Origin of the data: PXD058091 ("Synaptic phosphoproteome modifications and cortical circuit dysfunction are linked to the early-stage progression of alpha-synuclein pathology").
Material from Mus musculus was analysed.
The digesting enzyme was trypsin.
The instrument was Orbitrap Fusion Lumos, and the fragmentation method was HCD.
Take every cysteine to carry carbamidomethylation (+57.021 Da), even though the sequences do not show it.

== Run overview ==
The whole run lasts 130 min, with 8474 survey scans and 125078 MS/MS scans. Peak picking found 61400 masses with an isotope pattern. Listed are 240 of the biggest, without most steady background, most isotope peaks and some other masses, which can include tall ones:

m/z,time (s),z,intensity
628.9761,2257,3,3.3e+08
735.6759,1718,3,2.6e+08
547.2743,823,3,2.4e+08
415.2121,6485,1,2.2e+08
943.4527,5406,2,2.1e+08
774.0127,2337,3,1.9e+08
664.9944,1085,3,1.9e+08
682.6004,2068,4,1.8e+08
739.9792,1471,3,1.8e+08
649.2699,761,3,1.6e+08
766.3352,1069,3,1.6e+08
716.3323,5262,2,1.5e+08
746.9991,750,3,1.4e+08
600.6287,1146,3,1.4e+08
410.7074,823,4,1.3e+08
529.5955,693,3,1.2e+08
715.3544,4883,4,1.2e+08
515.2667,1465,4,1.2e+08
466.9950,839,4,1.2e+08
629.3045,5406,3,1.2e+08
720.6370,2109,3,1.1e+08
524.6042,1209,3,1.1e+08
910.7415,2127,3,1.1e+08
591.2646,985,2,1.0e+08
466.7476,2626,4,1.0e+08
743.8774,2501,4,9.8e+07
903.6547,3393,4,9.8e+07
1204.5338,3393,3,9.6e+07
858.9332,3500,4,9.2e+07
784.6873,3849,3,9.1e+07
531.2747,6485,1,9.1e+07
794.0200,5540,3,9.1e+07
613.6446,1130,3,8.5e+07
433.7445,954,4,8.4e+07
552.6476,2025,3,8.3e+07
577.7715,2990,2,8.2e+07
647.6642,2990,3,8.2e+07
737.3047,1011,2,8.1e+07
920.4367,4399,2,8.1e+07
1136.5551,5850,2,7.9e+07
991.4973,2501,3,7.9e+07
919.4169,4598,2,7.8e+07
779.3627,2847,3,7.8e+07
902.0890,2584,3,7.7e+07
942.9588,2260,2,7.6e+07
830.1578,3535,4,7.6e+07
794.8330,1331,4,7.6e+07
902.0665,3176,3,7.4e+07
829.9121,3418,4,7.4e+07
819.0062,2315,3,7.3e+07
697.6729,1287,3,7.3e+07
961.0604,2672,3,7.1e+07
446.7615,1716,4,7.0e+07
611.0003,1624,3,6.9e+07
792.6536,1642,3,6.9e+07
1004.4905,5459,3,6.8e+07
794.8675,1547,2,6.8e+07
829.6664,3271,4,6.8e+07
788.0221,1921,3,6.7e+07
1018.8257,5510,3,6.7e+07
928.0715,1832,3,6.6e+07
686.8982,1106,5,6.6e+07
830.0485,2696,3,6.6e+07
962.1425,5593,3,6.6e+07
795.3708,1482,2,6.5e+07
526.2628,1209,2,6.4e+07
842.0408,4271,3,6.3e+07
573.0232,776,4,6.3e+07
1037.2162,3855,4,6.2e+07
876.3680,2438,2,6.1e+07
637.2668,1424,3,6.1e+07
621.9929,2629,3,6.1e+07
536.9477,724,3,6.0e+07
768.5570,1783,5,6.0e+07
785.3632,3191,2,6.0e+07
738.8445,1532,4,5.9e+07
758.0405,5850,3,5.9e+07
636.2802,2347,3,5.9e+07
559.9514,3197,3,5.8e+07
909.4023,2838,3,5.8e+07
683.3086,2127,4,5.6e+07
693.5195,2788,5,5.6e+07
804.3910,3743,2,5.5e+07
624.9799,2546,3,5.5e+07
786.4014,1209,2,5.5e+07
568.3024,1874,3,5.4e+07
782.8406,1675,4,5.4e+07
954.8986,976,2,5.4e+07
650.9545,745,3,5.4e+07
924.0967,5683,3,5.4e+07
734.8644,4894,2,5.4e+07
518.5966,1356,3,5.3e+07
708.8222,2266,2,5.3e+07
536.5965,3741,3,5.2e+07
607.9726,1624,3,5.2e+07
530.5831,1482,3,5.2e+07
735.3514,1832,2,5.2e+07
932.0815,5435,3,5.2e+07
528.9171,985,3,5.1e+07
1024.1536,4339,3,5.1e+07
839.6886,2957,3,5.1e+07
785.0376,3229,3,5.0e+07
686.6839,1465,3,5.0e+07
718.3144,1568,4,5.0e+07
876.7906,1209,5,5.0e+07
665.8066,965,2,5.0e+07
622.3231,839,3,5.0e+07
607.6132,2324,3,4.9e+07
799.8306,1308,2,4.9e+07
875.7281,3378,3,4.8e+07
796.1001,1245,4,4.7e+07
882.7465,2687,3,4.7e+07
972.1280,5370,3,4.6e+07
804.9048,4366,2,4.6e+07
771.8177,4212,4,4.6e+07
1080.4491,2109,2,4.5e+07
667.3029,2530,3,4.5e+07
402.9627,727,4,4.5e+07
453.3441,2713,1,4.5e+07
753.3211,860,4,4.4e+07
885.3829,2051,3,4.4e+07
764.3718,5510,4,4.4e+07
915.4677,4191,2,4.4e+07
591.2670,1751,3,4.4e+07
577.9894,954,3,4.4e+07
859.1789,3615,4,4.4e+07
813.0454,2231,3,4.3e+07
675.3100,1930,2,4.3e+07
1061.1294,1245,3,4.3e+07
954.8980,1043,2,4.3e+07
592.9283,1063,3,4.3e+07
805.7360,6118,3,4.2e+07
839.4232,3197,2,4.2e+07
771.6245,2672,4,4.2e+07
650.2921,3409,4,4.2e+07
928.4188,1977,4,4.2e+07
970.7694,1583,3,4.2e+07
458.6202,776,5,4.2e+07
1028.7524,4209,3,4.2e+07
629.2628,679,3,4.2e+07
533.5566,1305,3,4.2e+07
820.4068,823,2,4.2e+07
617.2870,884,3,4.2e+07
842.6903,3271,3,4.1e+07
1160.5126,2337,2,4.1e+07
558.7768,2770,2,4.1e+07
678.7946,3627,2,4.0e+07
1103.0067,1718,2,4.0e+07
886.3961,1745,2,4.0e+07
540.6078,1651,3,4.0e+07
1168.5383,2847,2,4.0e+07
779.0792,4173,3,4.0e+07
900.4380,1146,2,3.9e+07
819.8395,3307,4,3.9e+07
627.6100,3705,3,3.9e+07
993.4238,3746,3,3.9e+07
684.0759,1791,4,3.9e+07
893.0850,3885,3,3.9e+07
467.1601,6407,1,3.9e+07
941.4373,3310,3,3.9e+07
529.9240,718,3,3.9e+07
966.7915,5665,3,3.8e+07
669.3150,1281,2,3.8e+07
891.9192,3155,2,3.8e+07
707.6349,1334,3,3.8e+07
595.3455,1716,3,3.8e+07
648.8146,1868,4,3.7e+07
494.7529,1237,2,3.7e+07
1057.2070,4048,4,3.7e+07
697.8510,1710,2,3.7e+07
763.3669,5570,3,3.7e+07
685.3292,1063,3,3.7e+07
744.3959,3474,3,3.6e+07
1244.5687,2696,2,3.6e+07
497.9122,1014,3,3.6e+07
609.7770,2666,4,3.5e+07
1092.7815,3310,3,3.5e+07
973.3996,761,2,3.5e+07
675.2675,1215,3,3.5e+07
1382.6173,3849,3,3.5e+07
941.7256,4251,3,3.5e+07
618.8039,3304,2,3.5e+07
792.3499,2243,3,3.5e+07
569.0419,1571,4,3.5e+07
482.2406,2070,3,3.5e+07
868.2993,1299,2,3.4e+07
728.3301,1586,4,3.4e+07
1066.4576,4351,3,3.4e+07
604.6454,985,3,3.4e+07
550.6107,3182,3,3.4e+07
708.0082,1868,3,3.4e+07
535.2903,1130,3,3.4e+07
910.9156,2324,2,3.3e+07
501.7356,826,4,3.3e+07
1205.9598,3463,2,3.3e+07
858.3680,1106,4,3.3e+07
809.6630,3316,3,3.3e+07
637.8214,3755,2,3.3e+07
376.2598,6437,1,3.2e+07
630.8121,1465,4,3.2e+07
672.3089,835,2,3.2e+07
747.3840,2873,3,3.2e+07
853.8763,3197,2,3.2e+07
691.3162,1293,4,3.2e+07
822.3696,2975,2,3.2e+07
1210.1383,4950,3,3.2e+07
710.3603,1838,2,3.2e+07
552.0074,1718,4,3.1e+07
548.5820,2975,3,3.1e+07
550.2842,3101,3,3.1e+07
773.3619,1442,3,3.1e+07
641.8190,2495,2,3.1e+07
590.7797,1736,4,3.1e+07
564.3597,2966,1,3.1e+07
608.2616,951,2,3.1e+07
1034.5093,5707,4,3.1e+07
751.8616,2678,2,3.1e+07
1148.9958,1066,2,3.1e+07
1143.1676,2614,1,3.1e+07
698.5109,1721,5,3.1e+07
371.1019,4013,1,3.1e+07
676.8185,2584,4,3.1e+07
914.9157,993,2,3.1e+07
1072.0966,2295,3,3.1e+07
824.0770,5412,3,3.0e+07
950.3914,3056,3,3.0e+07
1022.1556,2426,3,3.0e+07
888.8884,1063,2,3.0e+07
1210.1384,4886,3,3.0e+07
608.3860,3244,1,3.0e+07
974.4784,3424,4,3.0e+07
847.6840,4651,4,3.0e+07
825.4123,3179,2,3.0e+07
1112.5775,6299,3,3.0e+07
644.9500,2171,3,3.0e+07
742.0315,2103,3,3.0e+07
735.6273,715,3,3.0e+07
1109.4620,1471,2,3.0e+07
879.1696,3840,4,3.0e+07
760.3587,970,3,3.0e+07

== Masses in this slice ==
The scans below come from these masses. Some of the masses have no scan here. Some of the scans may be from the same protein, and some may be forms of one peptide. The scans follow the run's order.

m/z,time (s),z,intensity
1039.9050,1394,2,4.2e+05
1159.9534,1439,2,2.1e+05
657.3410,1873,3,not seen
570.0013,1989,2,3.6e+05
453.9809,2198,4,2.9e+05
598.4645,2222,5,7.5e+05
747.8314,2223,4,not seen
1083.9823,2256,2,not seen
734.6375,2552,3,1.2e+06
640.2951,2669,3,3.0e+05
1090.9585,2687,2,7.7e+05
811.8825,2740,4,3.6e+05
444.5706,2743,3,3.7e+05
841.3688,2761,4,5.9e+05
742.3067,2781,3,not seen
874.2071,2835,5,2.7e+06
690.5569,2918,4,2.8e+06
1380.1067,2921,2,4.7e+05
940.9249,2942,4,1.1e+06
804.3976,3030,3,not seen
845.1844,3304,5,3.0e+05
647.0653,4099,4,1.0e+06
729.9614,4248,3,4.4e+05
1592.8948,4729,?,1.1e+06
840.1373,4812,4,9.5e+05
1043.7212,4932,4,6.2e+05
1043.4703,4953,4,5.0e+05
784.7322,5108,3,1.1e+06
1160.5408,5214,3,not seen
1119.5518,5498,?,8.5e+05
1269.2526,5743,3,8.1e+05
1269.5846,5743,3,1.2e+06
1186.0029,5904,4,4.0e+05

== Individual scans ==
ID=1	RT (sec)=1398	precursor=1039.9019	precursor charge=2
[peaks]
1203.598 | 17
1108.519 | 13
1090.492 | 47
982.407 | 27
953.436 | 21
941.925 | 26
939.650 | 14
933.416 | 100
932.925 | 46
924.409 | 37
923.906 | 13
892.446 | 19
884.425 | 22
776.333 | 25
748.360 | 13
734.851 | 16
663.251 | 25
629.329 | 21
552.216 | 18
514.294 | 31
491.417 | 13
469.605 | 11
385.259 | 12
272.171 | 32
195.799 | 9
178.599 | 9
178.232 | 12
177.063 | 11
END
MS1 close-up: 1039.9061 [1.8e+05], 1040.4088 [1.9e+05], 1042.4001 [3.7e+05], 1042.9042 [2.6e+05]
Candidates:
- QGGGDHQIHS[Phospho]AS[Phospho]DDEIPR: 0.90
Marked peaks:
* 272.171 = y2
* 385.259 = y3
* 514.294 = y4
* 552.216 = b6
* 629.329 = y5
* 663.251 = b7-NH3
* 776.333 = b8-NH3
* 884.425 = y8-H3PO4
* 982.407 = y8

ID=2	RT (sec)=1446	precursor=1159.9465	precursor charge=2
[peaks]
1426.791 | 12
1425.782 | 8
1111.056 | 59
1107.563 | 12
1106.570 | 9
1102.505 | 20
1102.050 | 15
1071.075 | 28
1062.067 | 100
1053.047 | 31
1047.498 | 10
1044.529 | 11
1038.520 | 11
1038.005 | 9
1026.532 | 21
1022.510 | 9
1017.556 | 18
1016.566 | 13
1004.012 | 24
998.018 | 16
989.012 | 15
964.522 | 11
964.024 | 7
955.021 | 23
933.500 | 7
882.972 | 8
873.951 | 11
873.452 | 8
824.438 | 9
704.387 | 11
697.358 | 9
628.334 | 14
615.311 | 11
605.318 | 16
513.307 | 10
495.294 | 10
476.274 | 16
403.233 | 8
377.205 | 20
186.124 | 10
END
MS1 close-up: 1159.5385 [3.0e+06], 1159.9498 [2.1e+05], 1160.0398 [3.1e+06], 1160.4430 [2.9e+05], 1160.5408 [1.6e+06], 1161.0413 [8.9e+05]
Candidates:
- TEARSS[Phospho]DEENGPPSS[Phospho]PDLDR: 0.15
- TEARS[Phospho]SDEENGPPSS[Phospho]PDLDR: 0.15
- T[Phospho]EARSSDEENGPPSS[Phospho]PDLDR: 0.15
Marked peaks, assuming the first:
* 403.233 = y3
* 615.311 = y5
* 1022.510 = y10-H3PO4

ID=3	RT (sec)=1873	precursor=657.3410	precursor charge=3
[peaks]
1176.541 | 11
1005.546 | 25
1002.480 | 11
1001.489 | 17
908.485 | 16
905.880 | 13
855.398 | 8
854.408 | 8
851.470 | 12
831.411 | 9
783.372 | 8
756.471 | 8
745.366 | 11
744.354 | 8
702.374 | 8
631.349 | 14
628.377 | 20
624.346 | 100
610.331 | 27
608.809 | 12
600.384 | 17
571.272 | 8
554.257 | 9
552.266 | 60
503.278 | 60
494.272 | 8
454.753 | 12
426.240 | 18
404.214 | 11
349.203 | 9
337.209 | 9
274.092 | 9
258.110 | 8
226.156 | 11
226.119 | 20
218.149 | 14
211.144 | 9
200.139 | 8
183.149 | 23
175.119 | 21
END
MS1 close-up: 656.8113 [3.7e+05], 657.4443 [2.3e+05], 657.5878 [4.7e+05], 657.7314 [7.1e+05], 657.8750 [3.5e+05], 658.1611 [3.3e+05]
Candidates:
- ALRPGDLPPS[Phospho]PDDVKRR selected as M+1: 0.60
Marked peaks:
* 175.119 = y1
* 337.209 = y5 2+
* 610.331 = b6
* 624.346 = prec-H3PO4 3+
* 631.349 = y11-H3PO4 2+

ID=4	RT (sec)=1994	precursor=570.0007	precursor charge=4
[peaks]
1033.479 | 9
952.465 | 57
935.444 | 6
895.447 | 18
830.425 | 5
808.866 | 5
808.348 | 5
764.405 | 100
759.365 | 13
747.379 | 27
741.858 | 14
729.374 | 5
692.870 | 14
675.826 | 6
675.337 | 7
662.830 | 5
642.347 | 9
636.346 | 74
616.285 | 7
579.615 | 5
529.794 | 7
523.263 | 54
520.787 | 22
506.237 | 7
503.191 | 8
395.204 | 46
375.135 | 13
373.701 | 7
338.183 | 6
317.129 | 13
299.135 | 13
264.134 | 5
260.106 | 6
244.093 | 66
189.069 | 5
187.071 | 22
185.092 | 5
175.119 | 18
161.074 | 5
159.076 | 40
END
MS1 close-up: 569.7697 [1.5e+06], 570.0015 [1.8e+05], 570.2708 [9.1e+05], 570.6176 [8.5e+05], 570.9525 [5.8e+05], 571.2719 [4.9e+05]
Candidates:
- SAAYN[Deamidated]GPPAS[Phospho]PSHETGAFAHAR: 0.50
- SAAYNGPPAS[Phospho]PSHETGAFAHAR selected as M+1: 0.10
Marked peaks, assuming the first:
* 159.076 = b2
* 175.119 = y1
* 729.374 = y7
* 759.365 = y15-H3PO4 2+
* 808.348 = y15 2+
* 830.425 = y8

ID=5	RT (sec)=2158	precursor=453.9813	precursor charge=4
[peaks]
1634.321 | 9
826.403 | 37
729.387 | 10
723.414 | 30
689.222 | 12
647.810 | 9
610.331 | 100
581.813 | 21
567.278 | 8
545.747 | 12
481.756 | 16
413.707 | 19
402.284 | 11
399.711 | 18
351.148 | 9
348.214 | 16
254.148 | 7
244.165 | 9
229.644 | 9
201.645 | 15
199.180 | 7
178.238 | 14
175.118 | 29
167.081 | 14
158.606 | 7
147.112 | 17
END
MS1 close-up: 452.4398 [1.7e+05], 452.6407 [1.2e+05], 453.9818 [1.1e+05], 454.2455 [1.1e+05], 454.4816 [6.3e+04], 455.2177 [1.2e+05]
Candidates:
- ALRPGDLPPS[Phospho]PDDVKR: 0.90
Marked peaks:
* 175.118 = y1
* 201.645 = y3 2+
* 399.711 = y7-H3PO4 2+
* 402.284 = y3
* 545.747 = y9 2+
* 610.331 = b6
* 689.222 = internal-PPS[Phospho]PDD
* 723.414 = b7
* 729.387 = y6

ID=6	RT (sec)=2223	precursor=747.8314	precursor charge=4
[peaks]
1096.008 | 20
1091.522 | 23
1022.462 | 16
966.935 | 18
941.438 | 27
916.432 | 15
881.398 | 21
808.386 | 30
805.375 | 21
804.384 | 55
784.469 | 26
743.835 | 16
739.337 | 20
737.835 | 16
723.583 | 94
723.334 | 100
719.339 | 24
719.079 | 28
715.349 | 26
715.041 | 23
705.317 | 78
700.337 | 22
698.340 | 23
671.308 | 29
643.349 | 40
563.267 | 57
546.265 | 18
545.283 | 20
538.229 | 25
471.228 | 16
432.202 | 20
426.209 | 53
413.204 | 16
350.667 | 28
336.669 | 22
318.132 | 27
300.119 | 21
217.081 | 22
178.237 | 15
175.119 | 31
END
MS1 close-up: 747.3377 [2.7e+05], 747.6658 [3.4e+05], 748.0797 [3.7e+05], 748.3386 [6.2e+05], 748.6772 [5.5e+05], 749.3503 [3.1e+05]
Candidates:
- RGPDHHFSGS[Phospho]TKDVSEETHVCLPCR: 0.30
- RGPDHHFS[Phospho]GSTKDVSEETHVCLPCR: 0.30
- RGPDHHFSGST[Phospho]KDVSEETHVCLPCR: 0.15
- RGPDHHFSGSTKDVS[Phospho]EETHVCLPCR: 0.10
Marked peaks, assuming the first:
* 175.119 = y1
* 217.081 = internal-SE
* 350.667 = b6 2+
* 426.209 = b4
* 432.202 = y3
* 471.228 = y7 2+
* 545.283 = y4
* 563.267 = b5
* 705.317 = y5
* 723.334 = prec-H3PO4 4+
* 723.583 = prec-H3PO4 4+ isotope
* 743.835 = y12 2+
* 804.384 = y6
* 941.438 = y7
* 1022.462 = y18-H3PO4 2+

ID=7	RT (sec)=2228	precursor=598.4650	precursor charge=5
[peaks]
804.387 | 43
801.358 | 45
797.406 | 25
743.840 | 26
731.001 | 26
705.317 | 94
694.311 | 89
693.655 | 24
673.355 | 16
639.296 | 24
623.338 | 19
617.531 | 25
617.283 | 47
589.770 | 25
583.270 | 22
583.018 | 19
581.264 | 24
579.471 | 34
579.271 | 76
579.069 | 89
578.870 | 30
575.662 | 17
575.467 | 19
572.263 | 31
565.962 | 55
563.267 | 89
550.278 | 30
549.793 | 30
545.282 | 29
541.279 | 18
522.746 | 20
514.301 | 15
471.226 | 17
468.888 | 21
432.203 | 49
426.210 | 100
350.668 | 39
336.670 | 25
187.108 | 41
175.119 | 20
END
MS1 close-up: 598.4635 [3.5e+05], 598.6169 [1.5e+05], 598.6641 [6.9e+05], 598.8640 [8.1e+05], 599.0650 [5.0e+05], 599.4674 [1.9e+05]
Candidates:
- RGPDHHFS[Phospho]GSTKDVSEETHVCLPCR: 0.50
- RGPDHHFSGS[Phospho]TKDVSEETHVCLPCR: 0.35
- RGPDHHFSGST[Phospho]KDVSEETHVCLPCR: 0.10
Marked peaks, assuming the first:
* 175.119 = y1
* 187.108 = internal-VS
* 350.668 = b6 2+
* 426.210 = b4
* 432.203 = y3
* 471.226 = y7 2+
* 545.282 = y4
* 563.267 = b5
* 578.870 = prec-H3PO4 5+
* 579.069 = prec-H3PO4 5+ isotope
* 579.271 = prec-H3PO4 5+ 2nd isotope
* 579.471 = prec-H3PO4 5+ 3rd isotope
* 581.264 = b11-H3PO4 2+
* 705.317 = y5
* 743.840 = y12 2+
* 804.387 = y6

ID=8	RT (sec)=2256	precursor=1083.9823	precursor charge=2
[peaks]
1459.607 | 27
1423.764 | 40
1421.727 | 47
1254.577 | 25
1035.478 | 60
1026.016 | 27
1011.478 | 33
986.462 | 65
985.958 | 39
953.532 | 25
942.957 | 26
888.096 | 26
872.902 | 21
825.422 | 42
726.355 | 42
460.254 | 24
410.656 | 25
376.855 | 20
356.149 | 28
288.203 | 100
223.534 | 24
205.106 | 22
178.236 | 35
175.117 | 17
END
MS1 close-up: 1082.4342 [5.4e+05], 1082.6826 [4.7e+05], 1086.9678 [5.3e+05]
Candidates:
- S[Phospho]SSDTSTPEELKVHEGDLR: 0.20
- SSS[Phospho]DTSTPEELKVHEGDLR: 0.20
- SS[Phospho]SDTSTPEELKVHEGDLR: 0.15
- SSSDTST[Phospho]PEELKVHEGDLR: 0.15
Marked peaks, assuming the first:
* 175.117 = y1
* 288.203 = y2
* 460.254 = y4
* 726.355 = y6
* 825.422 = y7
* 953.532 = y8
* 1421.727 = y12

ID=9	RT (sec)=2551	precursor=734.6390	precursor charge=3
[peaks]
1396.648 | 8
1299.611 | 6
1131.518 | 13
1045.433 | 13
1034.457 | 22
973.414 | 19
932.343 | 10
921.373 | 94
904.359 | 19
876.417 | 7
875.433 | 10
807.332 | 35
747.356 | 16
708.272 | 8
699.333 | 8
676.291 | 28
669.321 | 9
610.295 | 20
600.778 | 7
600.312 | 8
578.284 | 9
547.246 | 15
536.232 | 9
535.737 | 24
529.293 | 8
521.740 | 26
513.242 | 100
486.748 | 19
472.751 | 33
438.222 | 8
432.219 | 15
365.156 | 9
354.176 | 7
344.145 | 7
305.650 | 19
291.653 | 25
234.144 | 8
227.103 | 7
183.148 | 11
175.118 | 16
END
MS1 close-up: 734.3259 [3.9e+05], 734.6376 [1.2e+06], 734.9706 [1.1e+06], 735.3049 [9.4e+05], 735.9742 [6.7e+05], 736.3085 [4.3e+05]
Candidates:
- SRDAT[Phospho]PPVS[Phospho]PINMEDQER: 0.65
- S[Phospho]RDATPPVS[Phospho]PINMEDQER: 0.35
Marked peaks, assuming the first:
* 175.118 = y1
* 305.650 = b6-H3PO4 2+
* 354.176 = b7-H3PO4 2+
* 432.219 = y3
* 513.242 = b5-H3PO4
* 535.737 = b10-H3PO4 2+
* 547.246 = y4
* 610.295 = b6-H3PO4
* 676.291 = y5
* 708.272 = b6
* 747.356 = y13-H3PO4 2+
* 807.332 = y6
* 921.373 = y7
* 973.414 = b9-H3PO4
* 1034.457 = y8
* 1131.518 = y9
* 1299.611 = y11-H3PO4
* 1396.648 = y12-H3PO4

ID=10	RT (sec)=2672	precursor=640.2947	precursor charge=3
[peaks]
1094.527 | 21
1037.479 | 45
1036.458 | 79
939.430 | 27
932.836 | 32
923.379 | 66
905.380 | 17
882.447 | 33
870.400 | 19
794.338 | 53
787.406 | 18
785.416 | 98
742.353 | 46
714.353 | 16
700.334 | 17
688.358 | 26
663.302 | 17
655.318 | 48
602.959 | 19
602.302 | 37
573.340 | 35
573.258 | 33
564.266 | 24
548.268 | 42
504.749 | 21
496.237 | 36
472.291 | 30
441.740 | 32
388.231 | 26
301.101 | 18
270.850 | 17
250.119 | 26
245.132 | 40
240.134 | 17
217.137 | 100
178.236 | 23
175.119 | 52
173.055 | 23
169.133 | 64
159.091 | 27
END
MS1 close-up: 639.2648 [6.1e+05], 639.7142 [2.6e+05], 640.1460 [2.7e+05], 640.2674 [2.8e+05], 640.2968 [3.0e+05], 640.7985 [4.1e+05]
Candidates:
- RFSTYSQS[Phospho]PPDTPSLR: 0.99
Marked peaks:
* 175.119 = y1
* 441.740 = y8 2+
* 472.291 = y4
* 573.340 = y5
* 655.318 = b5
* 688.358 = y6
* 714.353 = a6
* 742.353 = b6
* 785.416 = y7
* 870.400 = b7
* 939.430 = b8-H3PO4
Probably mixed in: LMIEMDGTENK [z=2] - b2 245.132, y5 548.268, y7 794.338, y8 923.379, y9 1036.458

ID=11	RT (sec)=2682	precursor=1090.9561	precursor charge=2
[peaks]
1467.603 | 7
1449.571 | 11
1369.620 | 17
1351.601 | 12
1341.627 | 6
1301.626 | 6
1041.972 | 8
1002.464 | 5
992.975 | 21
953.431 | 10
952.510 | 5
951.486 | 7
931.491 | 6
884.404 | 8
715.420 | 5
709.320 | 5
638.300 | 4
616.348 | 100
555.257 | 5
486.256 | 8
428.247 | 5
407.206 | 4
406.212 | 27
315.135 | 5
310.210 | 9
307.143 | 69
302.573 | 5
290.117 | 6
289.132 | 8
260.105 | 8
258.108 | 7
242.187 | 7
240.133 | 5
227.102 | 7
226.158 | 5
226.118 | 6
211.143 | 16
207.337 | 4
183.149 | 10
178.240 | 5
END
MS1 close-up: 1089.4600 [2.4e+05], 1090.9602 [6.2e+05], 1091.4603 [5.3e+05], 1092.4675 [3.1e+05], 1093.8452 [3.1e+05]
Candidates:
- LKEDS[Phospho]EAES[Phospho]TESVPLVCK: 0.45
- LKEDS[Phospho]EAEST[Phospho]ESVPLVCK: 0.40
- LKEDS[Phospho]EAESTES[Phospho]VPLVCK: 0.10
Marked peaks, assuming the first:
* 183.149 = internal-PL-CO
* 211.143 = internal-PL
* 242.187 = b2
* 260.105 = internal-VC
* 289.132 = y2-H2O
* 290.117 = y2-NH3
* 307.143 = y2
* 310.210 = internal-VPL
* 406.212 = y3
* 486.256 = b4
* 616.348 = y5
* 715.420 = y6
* 884.404 = b8-H3PO4
* 931.491 = y8
* 1041.972 = prec-H3PO4 2+

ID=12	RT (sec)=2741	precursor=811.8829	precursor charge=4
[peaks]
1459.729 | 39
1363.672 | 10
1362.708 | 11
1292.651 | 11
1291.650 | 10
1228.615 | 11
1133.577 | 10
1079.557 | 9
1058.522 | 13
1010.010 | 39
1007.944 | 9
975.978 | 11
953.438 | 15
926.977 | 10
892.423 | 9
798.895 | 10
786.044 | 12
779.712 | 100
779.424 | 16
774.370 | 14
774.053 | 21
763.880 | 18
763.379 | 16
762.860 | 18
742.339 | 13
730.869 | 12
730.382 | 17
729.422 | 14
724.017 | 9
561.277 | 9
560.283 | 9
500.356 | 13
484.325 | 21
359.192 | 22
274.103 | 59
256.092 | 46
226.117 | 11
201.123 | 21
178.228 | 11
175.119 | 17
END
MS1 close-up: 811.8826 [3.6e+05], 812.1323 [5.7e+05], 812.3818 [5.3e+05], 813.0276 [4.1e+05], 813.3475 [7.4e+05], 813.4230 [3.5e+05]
Candidates:
- ASDIPSSDAKSS[Phospho]PPVEHPAGTSTTDNDVIIR: 0.50
- ASDIPS[Phospho]SDAKSSPPVEHPAGTSTTDNDVIIR: 0.15
- ASDIPSS[Phospho]DAKSSPPVEHPAGTSTTDNDVIIR: 0.15
- ASDIPSSDAKS[Phospho]SPPVEHPAGTSTTDNDVIIR: 0.10
Marked peaks, assuming the first:
* 175.119 = y1
* 226.117 = internal-PAG
* 256.092 = b3-H2O
* 274.103 = b3
* 500.356 = y4
* 560.283 = internal-PPVEH
* 729.422 = y6
* 730.382 = y14 2+
* 798.895 = y15 2+
* 953.438 = y27 3+
* 1010.010 = y19 2+
* 1133.577 = y10
* 1291.650 = y12
* 1292.651 = y12 isotope
* 1459.729 = y14

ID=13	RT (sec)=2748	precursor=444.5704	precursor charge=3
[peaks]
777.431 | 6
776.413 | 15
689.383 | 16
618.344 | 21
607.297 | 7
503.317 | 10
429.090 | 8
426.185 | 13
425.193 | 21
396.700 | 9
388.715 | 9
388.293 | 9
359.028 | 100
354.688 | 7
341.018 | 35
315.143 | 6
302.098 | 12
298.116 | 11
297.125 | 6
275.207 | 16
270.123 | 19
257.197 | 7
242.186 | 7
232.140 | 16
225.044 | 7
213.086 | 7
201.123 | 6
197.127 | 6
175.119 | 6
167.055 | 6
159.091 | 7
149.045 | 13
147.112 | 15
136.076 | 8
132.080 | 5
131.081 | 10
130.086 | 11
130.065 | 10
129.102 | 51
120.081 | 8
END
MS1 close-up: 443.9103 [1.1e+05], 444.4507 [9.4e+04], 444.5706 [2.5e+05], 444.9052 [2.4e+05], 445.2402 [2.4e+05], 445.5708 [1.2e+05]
Candidates:
- QWQLSADDLKK: 0.99
Marked peaks:
* 129.102 = y1-H2O
* 130.086 = y1-NH3
* 147.112 = y1
* 159.091 = immonium W
* 257.197 = y2-H2O
* 275.207 = y2
* 298.116 = b2-NH3
* 302.098 = internal-ADD
* 315.143 = b2
* 388.293 = y3
* 388.715 = y7 2+
* 425.193 = b3-H2O
* 503.317 = y4
* 618.344 = y5
* 689.383 = y6
* 776.413 = y7

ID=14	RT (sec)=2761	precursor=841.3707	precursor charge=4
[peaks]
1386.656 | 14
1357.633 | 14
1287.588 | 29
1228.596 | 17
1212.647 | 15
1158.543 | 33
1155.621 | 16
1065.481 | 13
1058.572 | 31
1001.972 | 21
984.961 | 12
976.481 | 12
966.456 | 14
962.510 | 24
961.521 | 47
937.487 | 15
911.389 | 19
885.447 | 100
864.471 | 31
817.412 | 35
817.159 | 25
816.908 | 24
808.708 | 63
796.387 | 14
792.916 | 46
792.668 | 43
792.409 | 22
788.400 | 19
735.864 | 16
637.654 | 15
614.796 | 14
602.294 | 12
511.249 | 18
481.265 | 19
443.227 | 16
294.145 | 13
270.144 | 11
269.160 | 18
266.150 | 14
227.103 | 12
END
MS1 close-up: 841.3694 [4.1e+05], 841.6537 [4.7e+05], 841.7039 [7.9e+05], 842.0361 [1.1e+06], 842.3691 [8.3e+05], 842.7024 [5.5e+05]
Candidates: no peptide assigned

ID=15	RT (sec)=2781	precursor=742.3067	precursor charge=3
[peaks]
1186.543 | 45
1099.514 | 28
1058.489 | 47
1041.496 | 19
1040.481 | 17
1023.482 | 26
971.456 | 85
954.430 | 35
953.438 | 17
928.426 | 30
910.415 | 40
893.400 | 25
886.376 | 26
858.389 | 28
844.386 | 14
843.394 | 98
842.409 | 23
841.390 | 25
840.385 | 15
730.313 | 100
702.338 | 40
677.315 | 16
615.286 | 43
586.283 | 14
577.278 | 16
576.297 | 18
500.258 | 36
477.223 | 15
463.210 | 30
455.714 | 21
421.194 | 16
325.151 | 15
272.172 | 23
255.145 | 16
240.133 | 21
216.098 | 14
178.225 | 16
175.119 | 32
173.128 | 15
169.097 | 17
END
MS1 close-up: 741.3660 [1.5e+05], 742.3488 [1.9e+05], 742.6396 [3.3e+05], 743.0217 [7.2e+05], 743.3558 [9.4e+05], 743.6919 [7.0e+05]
Candidates:
- KPPEFEGGESLS[Phospho]SGS[Phospho]LCQR: 0.50
- KPPEFEGGESLSS[Phospho]GS[Phospho]LCQR: 0.35
Marked peaks, assuming the first:
* 175.119 = y1
* 463.210 = y3
* 477.223 = b9-H2O 2+
* 576.297 = y4
* 577.278 = b11-H2O 2+
* 586.283 = b11 2+
* 702.338 = y6-H3PO4
* 842.409 = b8
* 953.438 = b9-H2O
* 954.430 = b9-NH3
* 971.456 = b9
* 1040.481 = b10-H2O
* 1058.489 = b10
Probably mixed in: NLHQSNFSLSGAQIDDNNPR [z=3] - y2 272.172, y4 500.258, y5 615.286, y6 730.313, y7 843.394, b8 928.426, y10 1099.514, y11 1186.543

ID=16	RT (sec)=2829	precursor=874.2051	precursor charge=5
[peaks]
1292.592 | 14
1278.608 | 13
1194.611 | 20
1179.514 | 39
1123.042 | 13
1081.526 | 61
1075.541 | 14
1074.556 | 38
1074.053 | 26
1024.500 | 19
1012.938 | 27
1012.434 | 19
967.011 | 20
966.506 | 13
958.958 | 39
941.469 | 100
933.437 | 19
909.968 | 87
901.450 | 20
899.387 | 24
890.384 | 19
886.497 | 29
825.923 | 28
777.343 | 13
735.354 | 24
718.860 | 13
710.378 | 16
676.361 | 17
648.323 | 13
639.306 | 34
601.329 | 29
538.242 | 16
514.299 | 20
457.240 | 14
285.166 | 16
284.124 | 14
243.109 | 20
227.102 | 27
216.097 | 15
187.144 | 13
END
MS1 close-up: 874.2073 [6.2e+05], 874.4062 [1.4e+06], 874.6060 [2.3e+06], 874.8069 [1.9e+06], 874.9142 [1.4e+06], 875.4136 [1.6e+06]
Candidates:
- QRPHESPCTLACDTSGPEVSQIPCRPQPQS[Phospho]PLGSQEKK: 0.90
Marked peaks:
* 216.097 = internal-SQ
* 227.102 = internal-PE
* 284.124 = internal-GPE
* 285.166 = b2
* 514.299 = y4-H2O
* 538.242 = b9-H2O 2+
* 601.329 = y5-H2O
* 639.306 = b11 2+
* 648.323 = b5
* 676.361 = y6
* 735.354 = b6
* 886.497 = y8
* 890.384 = b16-H2O 2+
* 899.387 = b16 2+
* 909.968 = y16-H3PO4 2+
* 958.958 = y16 2+
* 966.506 = y17-H3PO4 2+
* 967.011 = y17-H3PO4 2+ isotope
* 1012.434 = b18 2+
* 1012.938 = b18 2+ isotope
* 1074.053 = y19-H3PO4 2+
* 1074.556 = y19-H3PO4 2+ isotope
* 1123.042 = y19 2+
* 1278.608 = y11

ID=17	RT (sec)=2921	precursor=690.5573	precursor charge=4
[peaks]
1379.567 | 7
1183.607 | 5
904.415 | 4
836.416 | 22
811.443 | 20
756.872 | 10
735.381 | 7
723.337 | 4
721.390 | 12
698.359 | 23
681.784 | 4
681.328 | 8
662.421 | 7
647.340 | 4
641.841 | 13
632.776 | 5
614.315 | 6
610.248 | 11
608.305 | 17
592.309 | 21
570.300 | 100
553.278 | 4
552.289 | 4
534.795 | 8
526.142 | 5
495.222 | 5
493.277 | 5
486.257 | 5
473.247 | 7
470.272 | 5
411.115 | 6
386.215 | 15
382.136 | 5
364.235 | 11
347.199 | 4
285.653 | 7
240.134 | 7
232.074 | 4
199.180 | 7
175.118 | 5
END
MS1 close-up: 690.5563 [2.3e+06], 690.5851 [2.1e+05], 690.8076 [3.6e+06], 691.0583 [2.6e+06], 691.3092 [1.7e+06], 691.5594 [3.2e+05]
Candidates:
- LLHEDLDES[Phospho]DDDVDEKLQPSPNR: 0.99
Marked peaks:
* 175.118 = y1
* 199.180 = a2
* 285.653 = y5 2+
* 364.235 = b3
* 382.136 = internal-HED
* 386.215 = y3
* 470.272 = y8 2+
* 473.247 = y4
* 486.257 = internal-DEKL
* 493.277 = b4
* 495.222 = internal-LHED
* 534.795 = y9 2+
* 552.289 = y5-H2O
* 553.278 = y5-NH3
* 570.300 = y5
* 592.309 = y10 2+
* 608.305 = b5
* 632.776 = b11-H3PO4 2+
* 641.841 = y11 2+
* 681.328 = y6-NH3
* 698.359 = y6
* 721.390 = b6
* 756.872 = y13 2+
* 811.443 = y7
* 836.416 = b7
* 1183.607 = y10
* 1379.567 = b12-H3PO4

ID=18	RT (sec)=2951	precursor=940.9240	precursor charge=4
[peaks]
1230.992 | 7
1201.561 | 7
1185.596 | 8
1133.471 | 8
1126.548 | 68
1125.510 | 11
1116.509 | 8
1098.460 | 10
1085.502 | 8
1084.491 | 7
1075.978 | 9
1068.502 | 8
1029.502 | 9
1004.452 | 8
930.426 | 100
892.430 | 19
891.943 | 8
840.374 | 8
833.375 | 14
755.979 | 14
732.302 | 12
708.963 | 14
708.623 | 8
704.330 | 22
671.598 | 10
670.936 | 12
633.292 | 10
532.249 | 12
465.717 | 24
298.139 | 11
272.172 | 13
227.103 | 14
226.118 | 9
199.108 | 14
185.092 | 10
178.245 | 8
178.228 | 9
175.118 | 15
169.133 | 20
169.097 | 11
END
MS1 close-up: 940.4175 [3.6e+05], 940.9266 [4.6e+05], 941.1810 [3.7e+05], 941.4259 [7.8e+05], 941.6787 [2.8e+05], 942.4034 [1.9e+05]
Candidates:
- SPSSS[Phospho]PSSSAPEPQHSEHNLAAVAQAPVPEATGGAGDR: 0.35
- SPSSSPS[Phospho]SSAPEPQHSEHNLAAVAQAPVPEATGGAGDR: 0.10
- SPSSSPSSS[Phospho]APEPQHSEHNLAAVAQAPVPEATGGAGDR: 0.10
- SPSSSPSS[Phospho]SAPEPQHSEHNLAAVAQAPVPEATGGAGDR: 0.10
Marked peaks, assuming the first:
* 169.097 = internal-AP
* 175.118 = y1
* 185.092 = b2
* 199.108 = internal-PE-CO
* 226.118 = internal-PQ
* 227.103 = internal-PE
* 298.139 = internal-APE
* 465.717 = y10 2+
* 532.249 = y6
* 633.292 = y7
* 670.936 = b19 3+
* 704.330 = y8
* 708.623 = b20 3+
* 708.963 = b20 3+ isotope
* 732.302 = b21 3+
* 755.979 = b22 3+
* 833.375 = y9
* 930.426 = y10
* 1029.502 = y11
* 1084.491 = b22-H3PO4 2+
* 1126.548 = y12
* 1133.471 = b22 2+

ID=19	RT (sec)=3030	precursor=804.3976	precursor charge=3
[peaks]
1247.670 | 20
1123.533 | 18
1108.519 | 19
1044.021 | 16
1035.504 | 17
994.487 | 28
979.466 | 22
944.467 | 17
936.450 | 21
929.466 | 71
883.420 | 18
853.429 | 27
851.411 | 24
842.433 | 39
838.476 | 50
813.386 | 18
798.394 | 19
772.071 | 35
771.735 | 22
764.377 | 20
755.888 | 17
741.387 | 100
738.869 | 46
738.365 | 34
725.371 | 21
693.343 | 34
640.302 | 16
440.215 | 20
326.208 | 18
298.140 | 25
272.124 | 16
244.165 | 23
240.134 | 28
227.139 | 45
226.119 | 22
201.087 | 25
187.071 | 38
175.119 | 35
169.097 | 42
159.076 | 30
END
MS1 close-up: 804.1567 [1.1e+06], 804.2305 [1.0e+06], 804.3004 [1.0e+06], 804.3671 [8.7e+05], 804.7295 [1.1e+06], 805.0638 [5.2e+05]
Candidates:
- [Acetyl]-ALVT[Phospho]VSRSPPASGHSTPVGPTDR: 0.35
- [Acetyl]-ALVTVSRS[Phospho]PPASGHSTPVGPTDR: 0.30
- [Acetyl]-ALVTVS[Phospho]RSPPASGHSTPVGPTDR: 0.25
Marked peaks, assuming the first:
* 159.076 = internal-AS
* 169.097 = internal-PA
* 175.119 = y1
* 227.139 = b2
* 326.208 = b3
* 738.365 = y15 2+
* 738.869 = y15 2+ isotope
* 741.387 = y7
* 771.735 = prec-H3PO4 3+
* 772.071 = prec-H3PO4 3+ isotope
* 798.394 = prec-H2O 3+
* 838.476 = b8-H3PO4
* 842.433 = y8
* 851.411 = y17-NH3 2+
* 929.466 = y9
* 936.450 = b8
* 944.467 = y19-NH3 2+
* 1247.670 = b13-H3PO4

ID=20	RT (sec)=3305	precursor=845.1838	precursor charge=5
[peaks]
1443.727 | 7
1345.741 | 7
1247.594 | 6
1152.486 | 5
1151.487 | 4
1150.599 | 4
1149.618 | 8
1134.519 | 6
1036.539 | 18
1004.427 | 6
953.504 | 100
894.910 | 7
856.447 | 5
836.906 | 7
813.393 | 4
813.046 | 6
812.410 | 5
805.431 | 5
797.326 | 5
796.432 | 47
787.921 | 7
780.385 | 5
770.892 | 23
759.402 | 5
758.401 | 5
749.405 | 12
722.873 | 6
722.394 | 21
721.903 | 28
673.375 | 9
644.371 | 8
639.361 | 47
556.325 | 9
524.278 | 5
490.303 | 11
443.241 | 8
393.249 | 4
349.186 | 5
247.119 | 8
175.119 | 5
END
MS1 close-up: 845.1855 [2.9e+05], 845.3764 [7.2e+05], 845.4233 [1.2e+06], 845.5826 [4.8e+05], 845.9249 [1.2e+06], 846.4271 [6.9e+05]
Candidates:
- [Gln->pyro-Glu]-QRPHESPCTLACDTSGPEVSQIPCRPQPQS[Phospho]PLGSQEK: 0.55
Marked peaks:
* 758.401 = y7
* 894.910 = y15 2+
* 1152.486 = b21-NH3 2+

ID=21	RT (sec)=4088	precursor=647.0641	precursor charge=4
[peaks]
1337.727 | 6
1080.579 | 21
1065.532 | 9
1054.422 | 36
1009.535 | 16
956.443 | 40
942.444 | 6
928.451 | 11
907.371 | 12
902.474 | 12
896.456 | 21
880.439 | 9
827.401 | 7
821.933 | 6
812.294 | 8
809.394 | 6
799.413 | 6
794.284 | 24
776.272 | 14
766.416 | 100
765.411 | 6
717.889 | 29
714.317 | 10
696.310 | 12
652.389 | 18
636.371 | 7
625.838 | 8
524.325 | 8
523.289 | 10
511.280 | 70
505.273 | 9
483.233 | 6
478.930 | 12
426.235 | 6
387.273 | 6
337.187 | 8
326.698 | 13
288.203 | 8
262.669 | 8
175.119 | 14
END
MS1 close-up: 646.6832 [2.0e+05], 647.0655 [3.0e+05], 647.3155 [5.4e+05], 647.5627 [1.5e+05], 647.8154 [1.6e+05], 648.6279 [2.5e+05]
Candidates:
- RQES[Phospho]GSSLEPPSGLALEDGAHVLR: 0.75
- RQESGS[Phospho]SLEPPSGLALEDGAHVLR: 0.20
- RQESGSS[Phospho]LEPPSGLALEDGAHVLR: 0.05
Marked peaks, assuming the first:
* 175.119 = y1
* 262.669 = y4 2+
* 288.203 = y2
* 326.698 = y6 2+
* 337.187 = y9 3+
* 387.273 = y3
* 426.235 = internal-PSGLA
* 478.930 = y14 3+
* 483.233 = b4-H3PO4
* 505.273 = y9 2+
* 511.280 = y15 3+
* 523.289 = internal-PPSGLA
* 524.325 = y4
* 652.389 = y6
* 714.317 = b7-H3PO4
* 717.889 = y14 2+
* 766.416 = y15 2+
* 794.284 = b7-H2O
* 812.294 = b7
* 821.933 = y16-H2O 2+
* 827.401 = b8-H3PO4
* 896.456 = y8
* 907.371 = b8-H2O
* 956.443 = b9-H3PO4
* 1009.535 = y9
* 1054.422 = b9
* 1080.579 = y10
* 1337.727 = y13

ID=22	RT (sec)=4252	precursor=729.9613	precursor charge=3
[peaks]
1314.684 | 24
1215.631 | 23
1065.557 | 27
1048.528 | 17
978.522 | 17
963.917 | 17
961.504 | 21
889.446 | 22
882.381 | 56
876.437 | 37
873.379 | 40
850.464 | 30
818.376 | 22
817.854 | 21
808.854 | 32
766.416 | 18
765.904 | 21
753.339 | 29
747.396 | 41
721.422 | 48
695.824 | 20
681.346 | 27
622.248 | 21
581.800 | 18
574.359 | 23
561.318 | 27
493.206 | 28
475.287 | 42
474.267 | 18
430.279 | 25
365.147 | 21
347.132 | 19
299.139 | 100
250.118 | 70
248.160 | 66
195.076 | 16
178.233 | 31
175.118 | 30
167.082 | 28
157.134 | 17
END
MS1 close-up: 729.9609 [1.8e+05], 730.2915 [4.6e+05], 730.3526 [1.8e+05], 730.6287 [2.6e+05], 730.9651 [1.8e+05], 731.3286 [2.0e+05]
Candidates:
- YYEEDS[Phospho]DSDKEWMAALR: 0.55
- YYEEDSDS[Phospho]DKEWMAALR: 0.40
Marked peaks, assuming the first:
* 175.118 = y1
* 299.139 = a2
* 430.279 = y4
* 561.318 = y5
* 695.824 = y12-H3PO4 2+
* 747.396 = y6
* 753.339 = y13-H3PO4 2+
* 817.854 = y14-H3PO4 2+
* 876.437 = y7
* 882.381 = y15-H3PO4 2+
* 963.917 = y16-H3PO4 2+

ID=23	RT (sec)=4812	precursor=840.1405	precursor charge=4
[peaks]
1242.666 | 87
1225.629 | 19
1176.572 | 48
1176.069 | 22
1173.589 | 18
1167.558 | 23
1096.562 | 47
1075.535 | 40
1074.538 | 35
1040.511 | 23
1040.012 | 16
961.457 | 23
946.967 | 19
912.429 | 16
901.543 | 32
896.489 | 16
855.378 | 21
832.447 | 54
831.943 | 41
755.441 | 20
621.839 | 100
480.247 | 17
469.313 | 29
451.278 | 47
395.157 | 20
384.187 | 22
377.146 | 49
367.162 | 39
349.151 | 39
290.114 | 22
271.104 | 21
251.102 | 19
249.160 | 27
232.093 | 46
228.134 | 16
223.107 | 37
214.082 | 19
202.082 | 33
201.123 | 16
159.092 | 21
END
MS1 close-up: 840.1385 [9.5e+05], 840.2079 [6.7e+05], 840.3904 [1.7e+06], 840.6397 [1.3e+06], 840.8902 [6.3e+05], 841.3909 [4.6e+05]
Candidates:
- SGSYLNSSINSAWS[Phospho]EHSLDPEDIRDELKK: 0.55
- SGSYLNSSINSAWSEHS[Phospho]LDPEDIRDELKK: 0.35
Marked peaks, assuming the first:
* 159.092 = immonium W
* 201.123 = internal-SI
* 202.082 = internal-NS
* 214.082 = b3-H2O
* 223.107 = internal-SY-CO
* 228.134 = internal-LN
* 232.093 = b3
* 251.102 = internal-SY
* 367.162 = a4
* 377.146 = b4-H2O
* 395.157 = b4
* 451.278 = y7 2+
* 621.839 = y10 2+
* 901.543 = y7
* 946.967 = y16-H3PO4 2+
* 1040.012 = y17-H3PO4 2+
* 1040.511 = y17-H3PO4 2+ isotope
* 1075.535 = y18-H3PO4 2+
* 1176.069 = y20-H3PO4 2+
* 1176.572 = y20-H3PO4 2+ isotope
* 1242.666 = y10

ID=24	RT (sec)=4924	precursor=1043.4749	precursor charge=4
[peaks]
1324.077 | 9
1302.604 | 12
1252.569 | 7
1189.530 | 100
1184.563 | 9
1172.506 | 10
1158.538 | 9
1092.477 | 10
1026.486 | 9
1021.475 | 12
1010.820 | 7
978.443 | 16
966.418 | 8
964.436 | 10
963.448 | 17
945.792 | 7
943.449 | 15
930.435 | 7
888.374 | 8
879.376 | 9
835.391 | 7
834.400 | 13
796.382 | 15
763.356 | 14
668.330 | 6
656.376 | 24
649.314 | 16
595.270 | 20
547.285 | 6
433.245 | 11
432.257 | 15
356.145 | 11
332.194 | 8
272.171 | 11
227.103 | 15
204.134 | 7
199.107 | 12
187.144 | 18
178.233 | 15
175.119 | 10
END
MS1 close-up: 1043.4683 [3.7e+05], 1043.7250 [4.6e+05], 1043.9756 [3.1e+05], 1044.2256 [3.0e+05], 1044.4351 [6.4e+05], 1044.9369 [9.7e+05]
Candidates: unidentified

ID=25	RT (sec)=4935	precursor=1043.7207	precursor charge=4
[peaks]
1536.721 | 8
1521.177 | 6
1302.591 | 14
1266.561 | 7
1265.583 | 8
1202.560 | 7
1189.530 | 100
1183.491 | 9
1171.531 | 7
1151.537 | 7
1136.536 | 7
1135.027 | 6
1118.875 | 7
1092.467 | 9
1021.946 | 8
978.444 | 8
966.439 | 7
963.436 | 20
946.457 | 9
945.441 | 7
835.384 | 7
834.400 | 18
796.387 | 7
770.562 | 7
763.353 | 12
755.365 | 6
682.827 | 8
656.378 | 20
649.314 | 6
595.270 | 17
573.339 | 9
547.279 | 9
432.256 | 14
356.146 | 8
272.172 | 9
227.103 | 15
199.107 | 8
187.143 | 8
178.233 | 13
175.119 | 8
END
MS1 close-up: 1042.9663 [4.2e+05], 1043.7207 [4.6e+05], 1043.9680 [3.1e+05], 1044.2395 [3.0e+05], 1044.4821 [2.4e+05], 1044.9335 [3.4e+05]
Candidates:
- VAPPPPALT[Phospho]PDSQTVDSSCKT[Phospho]PEVSFLPEEASEDTGVR selected as M+1: 0.40
- VAPPPPALTPDS[Phospho]QTVDSSCKT[Phospho]PEVSFLPEEASEDTGVR selected as M+1: 0.05
- VAPPPPALT[Phospho]PDSQTVDSS[Phospho]CKTPEVSFLPEEASEDTGVR selected as M+1: 0.05
- VAPPPPALTPDSQTVDS[Phospho]SCKT[Phospho]PEVSFLPEEASEDTGVR selected as M+1: 0.05
Marked peaks, assuming the first:
* 175.119 = y1
* 199.107 = internal-PE-CO
* 227.103 = internal-PE
* 356.146 = internal-PEE
* 432.256 = y4
* 547.279 = y5
* 573.339 = internal-PPPPAL
* 595.270 = y11 2+
* 763.353 = y7
* 834.400 = y8
* 945.441 = y9-H2O
* 963.436 = y9
* 1021.946 = y18 2+
* 1092.467 = y10
* 1136.536 = b11
* 1171.531 = y11-H2O
* 1189.530 = y11
* 1536.721 = y14

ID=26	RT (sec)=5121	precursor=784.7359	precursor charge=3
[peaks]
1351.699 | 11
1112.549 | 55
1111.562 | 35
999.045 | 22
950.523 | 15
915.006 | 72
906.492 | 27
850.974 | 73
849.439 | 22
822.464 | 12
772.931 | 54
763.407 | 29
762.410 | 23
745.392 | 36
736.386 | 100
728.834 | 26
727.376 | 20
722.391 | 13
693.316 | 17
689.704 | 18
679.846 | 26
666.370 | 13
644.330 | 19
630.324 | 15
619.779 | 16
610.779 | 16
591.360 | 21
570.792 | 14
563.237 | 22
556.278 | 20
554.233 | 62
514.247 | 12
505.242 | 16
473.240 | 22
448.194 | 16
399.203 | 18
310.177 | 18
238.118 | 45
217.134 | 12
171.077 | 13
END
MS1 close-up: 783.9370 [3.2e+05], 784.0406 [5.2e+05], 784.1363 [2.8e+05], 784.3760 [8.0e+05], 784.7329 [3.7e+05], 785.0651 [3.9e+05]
Candidates:
- TS[Phospho]SPAQGVGASVSALRPDLGFVR: 0.40
- TSS[Phospho]PAQGVGASVSALRPDLGFVR: 0.25
- T[Phospho]SSPAQGVGASVSALRPDLGFVR: 0.20
Marked peaks, assuming the first:
* 171.077 = b2-H3PO4
* 591.360 = y5
* 666.370 = y20 3+
* 772.931 = y15 2+
* 822.464 = y16 2+
* 850.974 = y17 2+
* 906.492 = y18-NH3 2+
* 915.006 = y18 2+
* 950.523 = y19 2+
* 999.045 = y20 2+

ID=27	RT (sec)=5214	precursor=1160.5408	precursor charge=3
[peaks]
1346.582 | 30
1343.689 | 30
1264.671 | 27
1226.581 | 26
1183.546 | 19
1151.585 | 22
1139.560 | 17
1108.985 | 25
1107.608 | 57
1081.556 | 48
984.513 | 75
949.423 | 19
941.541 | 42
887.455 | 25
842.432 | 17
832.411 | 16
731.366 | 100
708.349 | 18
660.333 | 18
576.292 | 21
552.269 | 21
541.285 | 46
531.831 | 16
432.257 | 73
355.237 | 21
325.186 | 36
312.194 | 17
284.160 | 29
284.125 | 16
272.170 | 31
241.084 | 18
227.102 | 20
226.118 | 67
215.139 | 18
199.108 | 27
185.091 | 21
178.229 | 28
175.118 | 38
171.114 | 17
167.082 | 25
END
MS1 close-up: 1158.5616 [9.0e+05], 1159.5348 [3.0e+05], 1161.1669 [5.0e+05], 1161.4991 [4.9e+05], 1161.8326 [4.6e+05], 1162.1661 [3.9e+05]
Candidates:
- YSDGGTDPALTRPEMPTLESLS[Phospho]PPGVPSDGISR: 0.40
- YSDGGTDPALTRPEMPTLES[Phospho]LSPPGVPSDGISR: 0.15
Marked peaks, assuming the first:
* 175.118 = y1
* 284.125 = internal-DPA
* 284.160 = internal-VPS
* 312.194 = internal-PTL
* 432.257 = y4
* 541.285 = y11 2+
* 731.366 = y7
* 887.455 = y9
* 984.513 = y10
* 1081.556 = y11
* 1343.689 = y26-H3PO4 2+

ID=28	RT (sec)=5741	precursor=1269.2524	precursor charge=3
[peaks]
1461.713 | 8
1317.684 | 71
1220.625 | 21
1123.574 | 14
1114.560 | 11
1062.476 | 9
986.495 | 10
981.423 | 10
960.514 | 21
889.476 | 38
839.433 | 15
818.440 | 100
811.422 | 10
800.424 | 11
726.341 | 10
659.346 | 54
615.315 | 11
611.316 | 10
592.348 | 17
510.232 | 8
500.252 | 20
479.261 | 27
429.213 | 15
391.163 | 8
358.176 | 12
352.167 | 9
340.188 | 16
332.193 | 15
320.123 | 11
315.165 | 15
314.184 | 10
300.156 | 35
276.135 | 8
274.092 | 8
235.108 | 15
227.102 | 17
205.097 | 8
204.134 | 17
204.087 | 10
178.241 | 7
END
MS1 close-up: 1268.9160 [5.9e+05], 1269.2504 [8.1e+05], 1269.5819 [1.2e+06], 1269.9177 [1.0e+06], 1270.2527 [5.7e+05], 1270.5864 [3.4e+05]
Candidates:
- IADFGFSNEFTVGNKLDTFCGS[Phospho]PPYAAPELFQGK selected as M+1: 0.30
- IADFGFSNEFTVGNKLDT[Phospho]FCGSPPYAAPELFQGK selected as M+1: 0.30
- IADFGFSNEFT[Phospho]VGNKLDTFCGSPPYAAPELFQGK selected as M+1: 0.20
- IADFGFS[Phospho]NEFTVGNKLDTFCGSPPYAAPELFQGK selected as M+1: 0.05
Marked peaks, assuming the first:
* 204.134 = y2
* 205.097 = internal-FG
* 227.102 = internal-PE
* 235.108 = internal-FS
* 276.135 = internal-FQ
* 300.156 = b3
* 314.184 = y3-H2O
* 315.165 = y3-NH3
* 320.123 = internal-DFG
* 332.193 = y3
* 340.188 = internal-PEL
* 352.167 = internal-FGF
* 358.176 = internal-PPY
* 391.163 = internal-NEF
* 429.213 = b4-H2O
* 479.261 = y4
* 500.252 = internal-PPYAA
* 592.348 = y5
* 615.315 = internal-PELFQ
* 659.346 = y12 2+
* 800.424 = y7-H2O
* 818.440 = y7
* 889.476 = y8
* 960.514 = y9
* 981.423 = b9
* 1123.574 = y10
* 1220.625 = y11
* 1317.684 = y12

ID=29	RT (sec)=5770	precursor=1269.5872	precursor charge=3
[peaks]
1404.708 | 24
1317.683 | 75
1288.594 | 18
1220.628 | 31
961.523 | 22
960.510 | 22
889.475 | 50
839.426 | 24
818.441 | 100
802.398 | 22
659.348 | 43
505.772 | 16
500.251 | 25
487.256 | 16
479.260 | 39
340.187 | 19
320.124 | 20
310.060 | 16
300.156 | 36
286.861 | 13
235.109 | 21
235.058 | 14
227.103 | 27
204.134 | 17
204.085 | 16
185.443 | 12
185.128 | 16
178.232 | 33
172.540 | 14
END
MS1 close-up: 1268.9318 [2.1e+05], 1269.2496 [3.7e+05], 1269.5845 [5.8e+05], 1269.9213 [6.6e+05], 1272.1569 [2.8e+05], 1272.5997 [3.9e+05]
Candidates:
- IADFGFSNEFTVGNKLDT[Phospho]FCGSPPYAAPELFQGK selected as M+2: 0.40
- IADFGFSNEFTVGNKLDTFCGS[Phospho]PPYAAPELFQGK selected as M+2: 0.30
- IADFGFS[Phospho]NEFTVGNKLDTFCGSPPYAAPELFQGK selected as M+2: 0.10
- IADFGFSNEFT[Phospho]VGNKLDTFCGSPPYAAPELFQGK selected as M+2: 0.10
Marked peaks, assuming the first:
* 185.128 = b2
* 204.134 = y2
* 227.103 = internal-PE
* 235.109 = internal-FS
* 300.156 = b3
* 320.124 = internal-DFG
* 340.187 = internal-PEL
* 479.260 = y4
* 487.256 = internal-PELF
* 500.251 = internal-PPYAA
* 659.348 = y12 2+
* 818.441 = y7
* 889.475 = y8
* 960.510 = y9
* 1220.628 = y11
* 1288.594 = y23 2+
* 1317.683 = y12
* 1404.708 = y13

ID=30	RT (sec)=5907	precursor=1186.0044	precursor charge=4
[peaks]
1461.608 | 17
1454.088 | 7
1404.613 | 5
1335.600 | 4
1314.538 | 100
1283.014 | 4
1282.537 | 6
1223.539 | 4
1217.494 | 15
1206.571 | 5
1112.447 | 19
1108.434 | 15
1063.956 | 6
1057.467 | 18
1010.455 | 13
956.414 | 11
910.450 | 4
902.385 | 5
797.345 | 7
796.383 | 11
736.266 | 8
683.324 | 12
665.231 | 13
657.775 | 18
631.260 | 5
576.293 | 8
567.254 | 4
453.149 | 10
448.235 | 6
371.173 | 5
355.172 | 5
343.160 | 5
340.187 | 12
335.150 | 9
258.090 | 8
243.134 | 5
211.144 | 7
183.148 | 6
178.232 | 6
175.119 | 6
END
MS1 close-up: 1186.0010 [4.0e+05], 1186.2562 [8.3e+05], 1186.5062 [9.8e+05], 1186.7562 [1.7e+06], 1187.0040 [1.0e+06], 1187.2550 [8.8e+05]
Candidates:
- [Acetyl]-SRS[Phospho]PDAKEDPVECPLCMEPLEIDDINFFPCTCGYQICR: 0.85
- [Acetyl]-S[Phospho]RSPDAKEDPVECPLCMEPLEIDDINFFPCTCGYQICR: 0.15
Marked peaks, assuming the first:
* 175.119 = y1
* 183.148 = internal-PL-CO
* 211.144 = internal-PL
* 243.134 = internal-LE
* 258.090 = internal-CP
* 335.150 = y2
* 340.187 = internal-EPL
* 343.160 = internal-DIN
* 355.172 = b3-H3PO4
* 371.173 = internal-CPL
* 448.235 = y3
* 453.149 = b3
* 567.254 = b5-H3PO4
* 576.293 = y4
* 631.260 = internal-PLCME
* 657.775 = y10 2+
* 665.231 = b5
* 683.324 = internal-PLEIDD
* 736.266 = b6
* 796.383 = y6
* 902.385 = b15 2+
* 956.414 = y7
* 1010.455 = b9-H3PO4
* 1057.467 = y8
* 1108.434 = b9
* 1112.447 = b18 2+
* 1206.571 = b11-H3PO4
* 1217.494 = y9
* 1314.538 = y10
* 1404.613 = b24-H3PO4 2+
* 1461.608 = y11

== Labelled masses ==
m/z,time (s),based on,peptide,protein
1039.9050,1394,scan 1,QGGGDHQIHS[Phospho]AS[Phospho]DDEIPR,Btbd8
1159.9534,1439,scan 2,TEARSS[Phospho]DEENGPPSS[Phospho]PDLDR (only a guess),"Akt1s1, if the peptide is right"
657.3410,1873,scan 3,ALRPGDLPPS[Phospho]PDDVKRR selected as M+1 (uncertain),"Trim3, if the peptide is right"
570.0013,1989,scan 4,SAAYN[Deamidated]GPPAS[Phospho]PSHETGAFAHAR (only a guess),"Mark1, if the peptide is right"
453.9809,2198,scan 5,ALRPGDLPPS[Phospho]PDDVKR,Trim3
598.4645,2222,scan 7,RGPDHHFS[Phospho]GSTKDVSEETHVCLPCR (site uncertain),Gpr158
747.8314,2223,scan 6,RGPDHHFSGS[Phospho]TKDVSEETHVCLPCR (site uncertain),Gpr158
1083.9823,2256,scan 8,S[Phospho]SSDTSTPEELKVHEGDLR (only a guess),"Btbd8, if the peptide is right"
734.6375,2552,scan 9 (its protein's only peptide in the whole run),SRDAT[Phospho]PPVS[Phospho]PINMEDQER (site uncertain),Junb (rests on one peptide)
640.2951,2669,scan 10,RFSTYSQS[Phospho]PPDTPSLR,Ripor1
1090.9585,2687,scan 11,LKEDS[Phospho]EAES[Phospho]TESVPLVCK (site uncertain),Gpr158
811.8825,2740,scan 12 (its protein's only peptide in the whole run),ASDIPSSDAKSS[Phospho]PPVEHPAGTSTTDNDVIIR (site uncertain),Rai14 (rests on one peptide)
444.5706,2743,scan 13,QWQLSADDLKK,Cnp
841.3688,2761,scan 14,unlabelled,-
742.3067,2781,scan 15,KPPEFEGGESLS[Phospho]SGS[Phospho]LCQR (site uncertain),Mark1
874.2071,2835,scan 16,QRPHESPCTLACDTSGPEVSQIPCRPQPQS[Phospho]PLGSQEKK,Btbd8
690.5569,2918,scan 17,LLHEDLDES[Phospho]DDDVDEKLQPSPNR,Asap2
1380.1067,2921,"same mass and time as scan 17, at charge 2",LLHEDLDES[Phospho]DDDVDEKLQPSPNR,Asap2
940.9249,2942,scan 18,SPSSS[Phospho]PSSSAPEPQHSEHNLAAVAQAPVPEATGGAGDR (only a guess),"Ripor1, if the peptide is right"
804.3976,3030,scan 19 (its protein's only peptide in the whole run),[Acetyl]-ALVT[Phospho]VSRSPPASGHSTPVGPTDR (site uncertain),Ssh3 (rests on one peptide)
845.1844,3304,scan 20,[Gln->pyro-Glu]-QRPHESPCTLACDTSGPEVSQIPCRPQPQS[Phospho]PLGSQEK (uncertain),"Btbd8, if the peptide is right"
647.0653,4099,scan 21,RQES[Phospho]GSSLEPPSGLALEDGAHVLR (site uncertain),Trappc10
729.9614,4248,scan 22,YYEEDS[Phospho]DSDKEWMAALR (site uncertain),Pja1
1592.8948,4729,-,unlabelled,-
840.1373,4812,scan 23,SGSYLNSSINSAWS[Phospho]EHSLDPEDIRDELKK (site uncertain),Gpr158
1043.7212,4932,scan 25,VAPPPPALT[Phospho]PDSQTVDSSCKT[Phospho]PEVSFLPEEASEDTGVR selected as M+1 (only a guess),"Scaf1, if the peptide is right"
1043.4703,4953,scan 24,unlabelled,-
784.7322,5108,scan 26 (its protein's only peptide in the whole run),TS[Phospho]SPAQGVGASVSALRPDLGFVR (site uncertain),Pllp (rests on one peptide)
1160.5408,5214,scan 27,YSDGGTDPALTRPEMPTLESLS[Phospho]PPGVPSDGISR (only a guess),"Nuak1, if the peptide is right"
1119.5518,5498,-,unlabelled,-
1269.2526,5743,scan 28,IADFGFSNEFTVGNKLDTFCGS[Phospho]PPYAAPELFQGK selected as M+1 (site uncertain),Mark1
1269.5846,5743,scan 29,IADFGFSNEFTVGNKLDT[Phospho]FCGSPPYAAPELFQGK selected as M+2 (site uncertain),Mark1
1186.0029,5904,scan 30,[Acetyl]-SRS[Phospho]PDAKEDPVECPLCMEPLEIDDINFFPCTCGYQICR (site uncertain),Cnot4

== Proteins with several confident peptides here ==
- Scans 1 and 16: 2 peptides of BTB/POZ domain-containing protein 8 (Btbd8, D3YUB6). These scans cover residues 964-1001 and 1286-1303 of its 1751 residues. Scans 8 and 20 may belong here too.
- Scans 6, 7, 11 and 23: 3 peptides of Metabotropic glycine receptor (Gpr158, Q8C419). These scans cover residues 372-396, 692-720 and 861-878 of its 1200 residues.
- Scans 15, 28 and 29: 2 peptides of Serine/threonine-protein kinase MARK1 (Mark1, Q8VHJ5). These scans cover residues 198-231 and 371-389 of its 795 residues. Scan 4 may belong here too.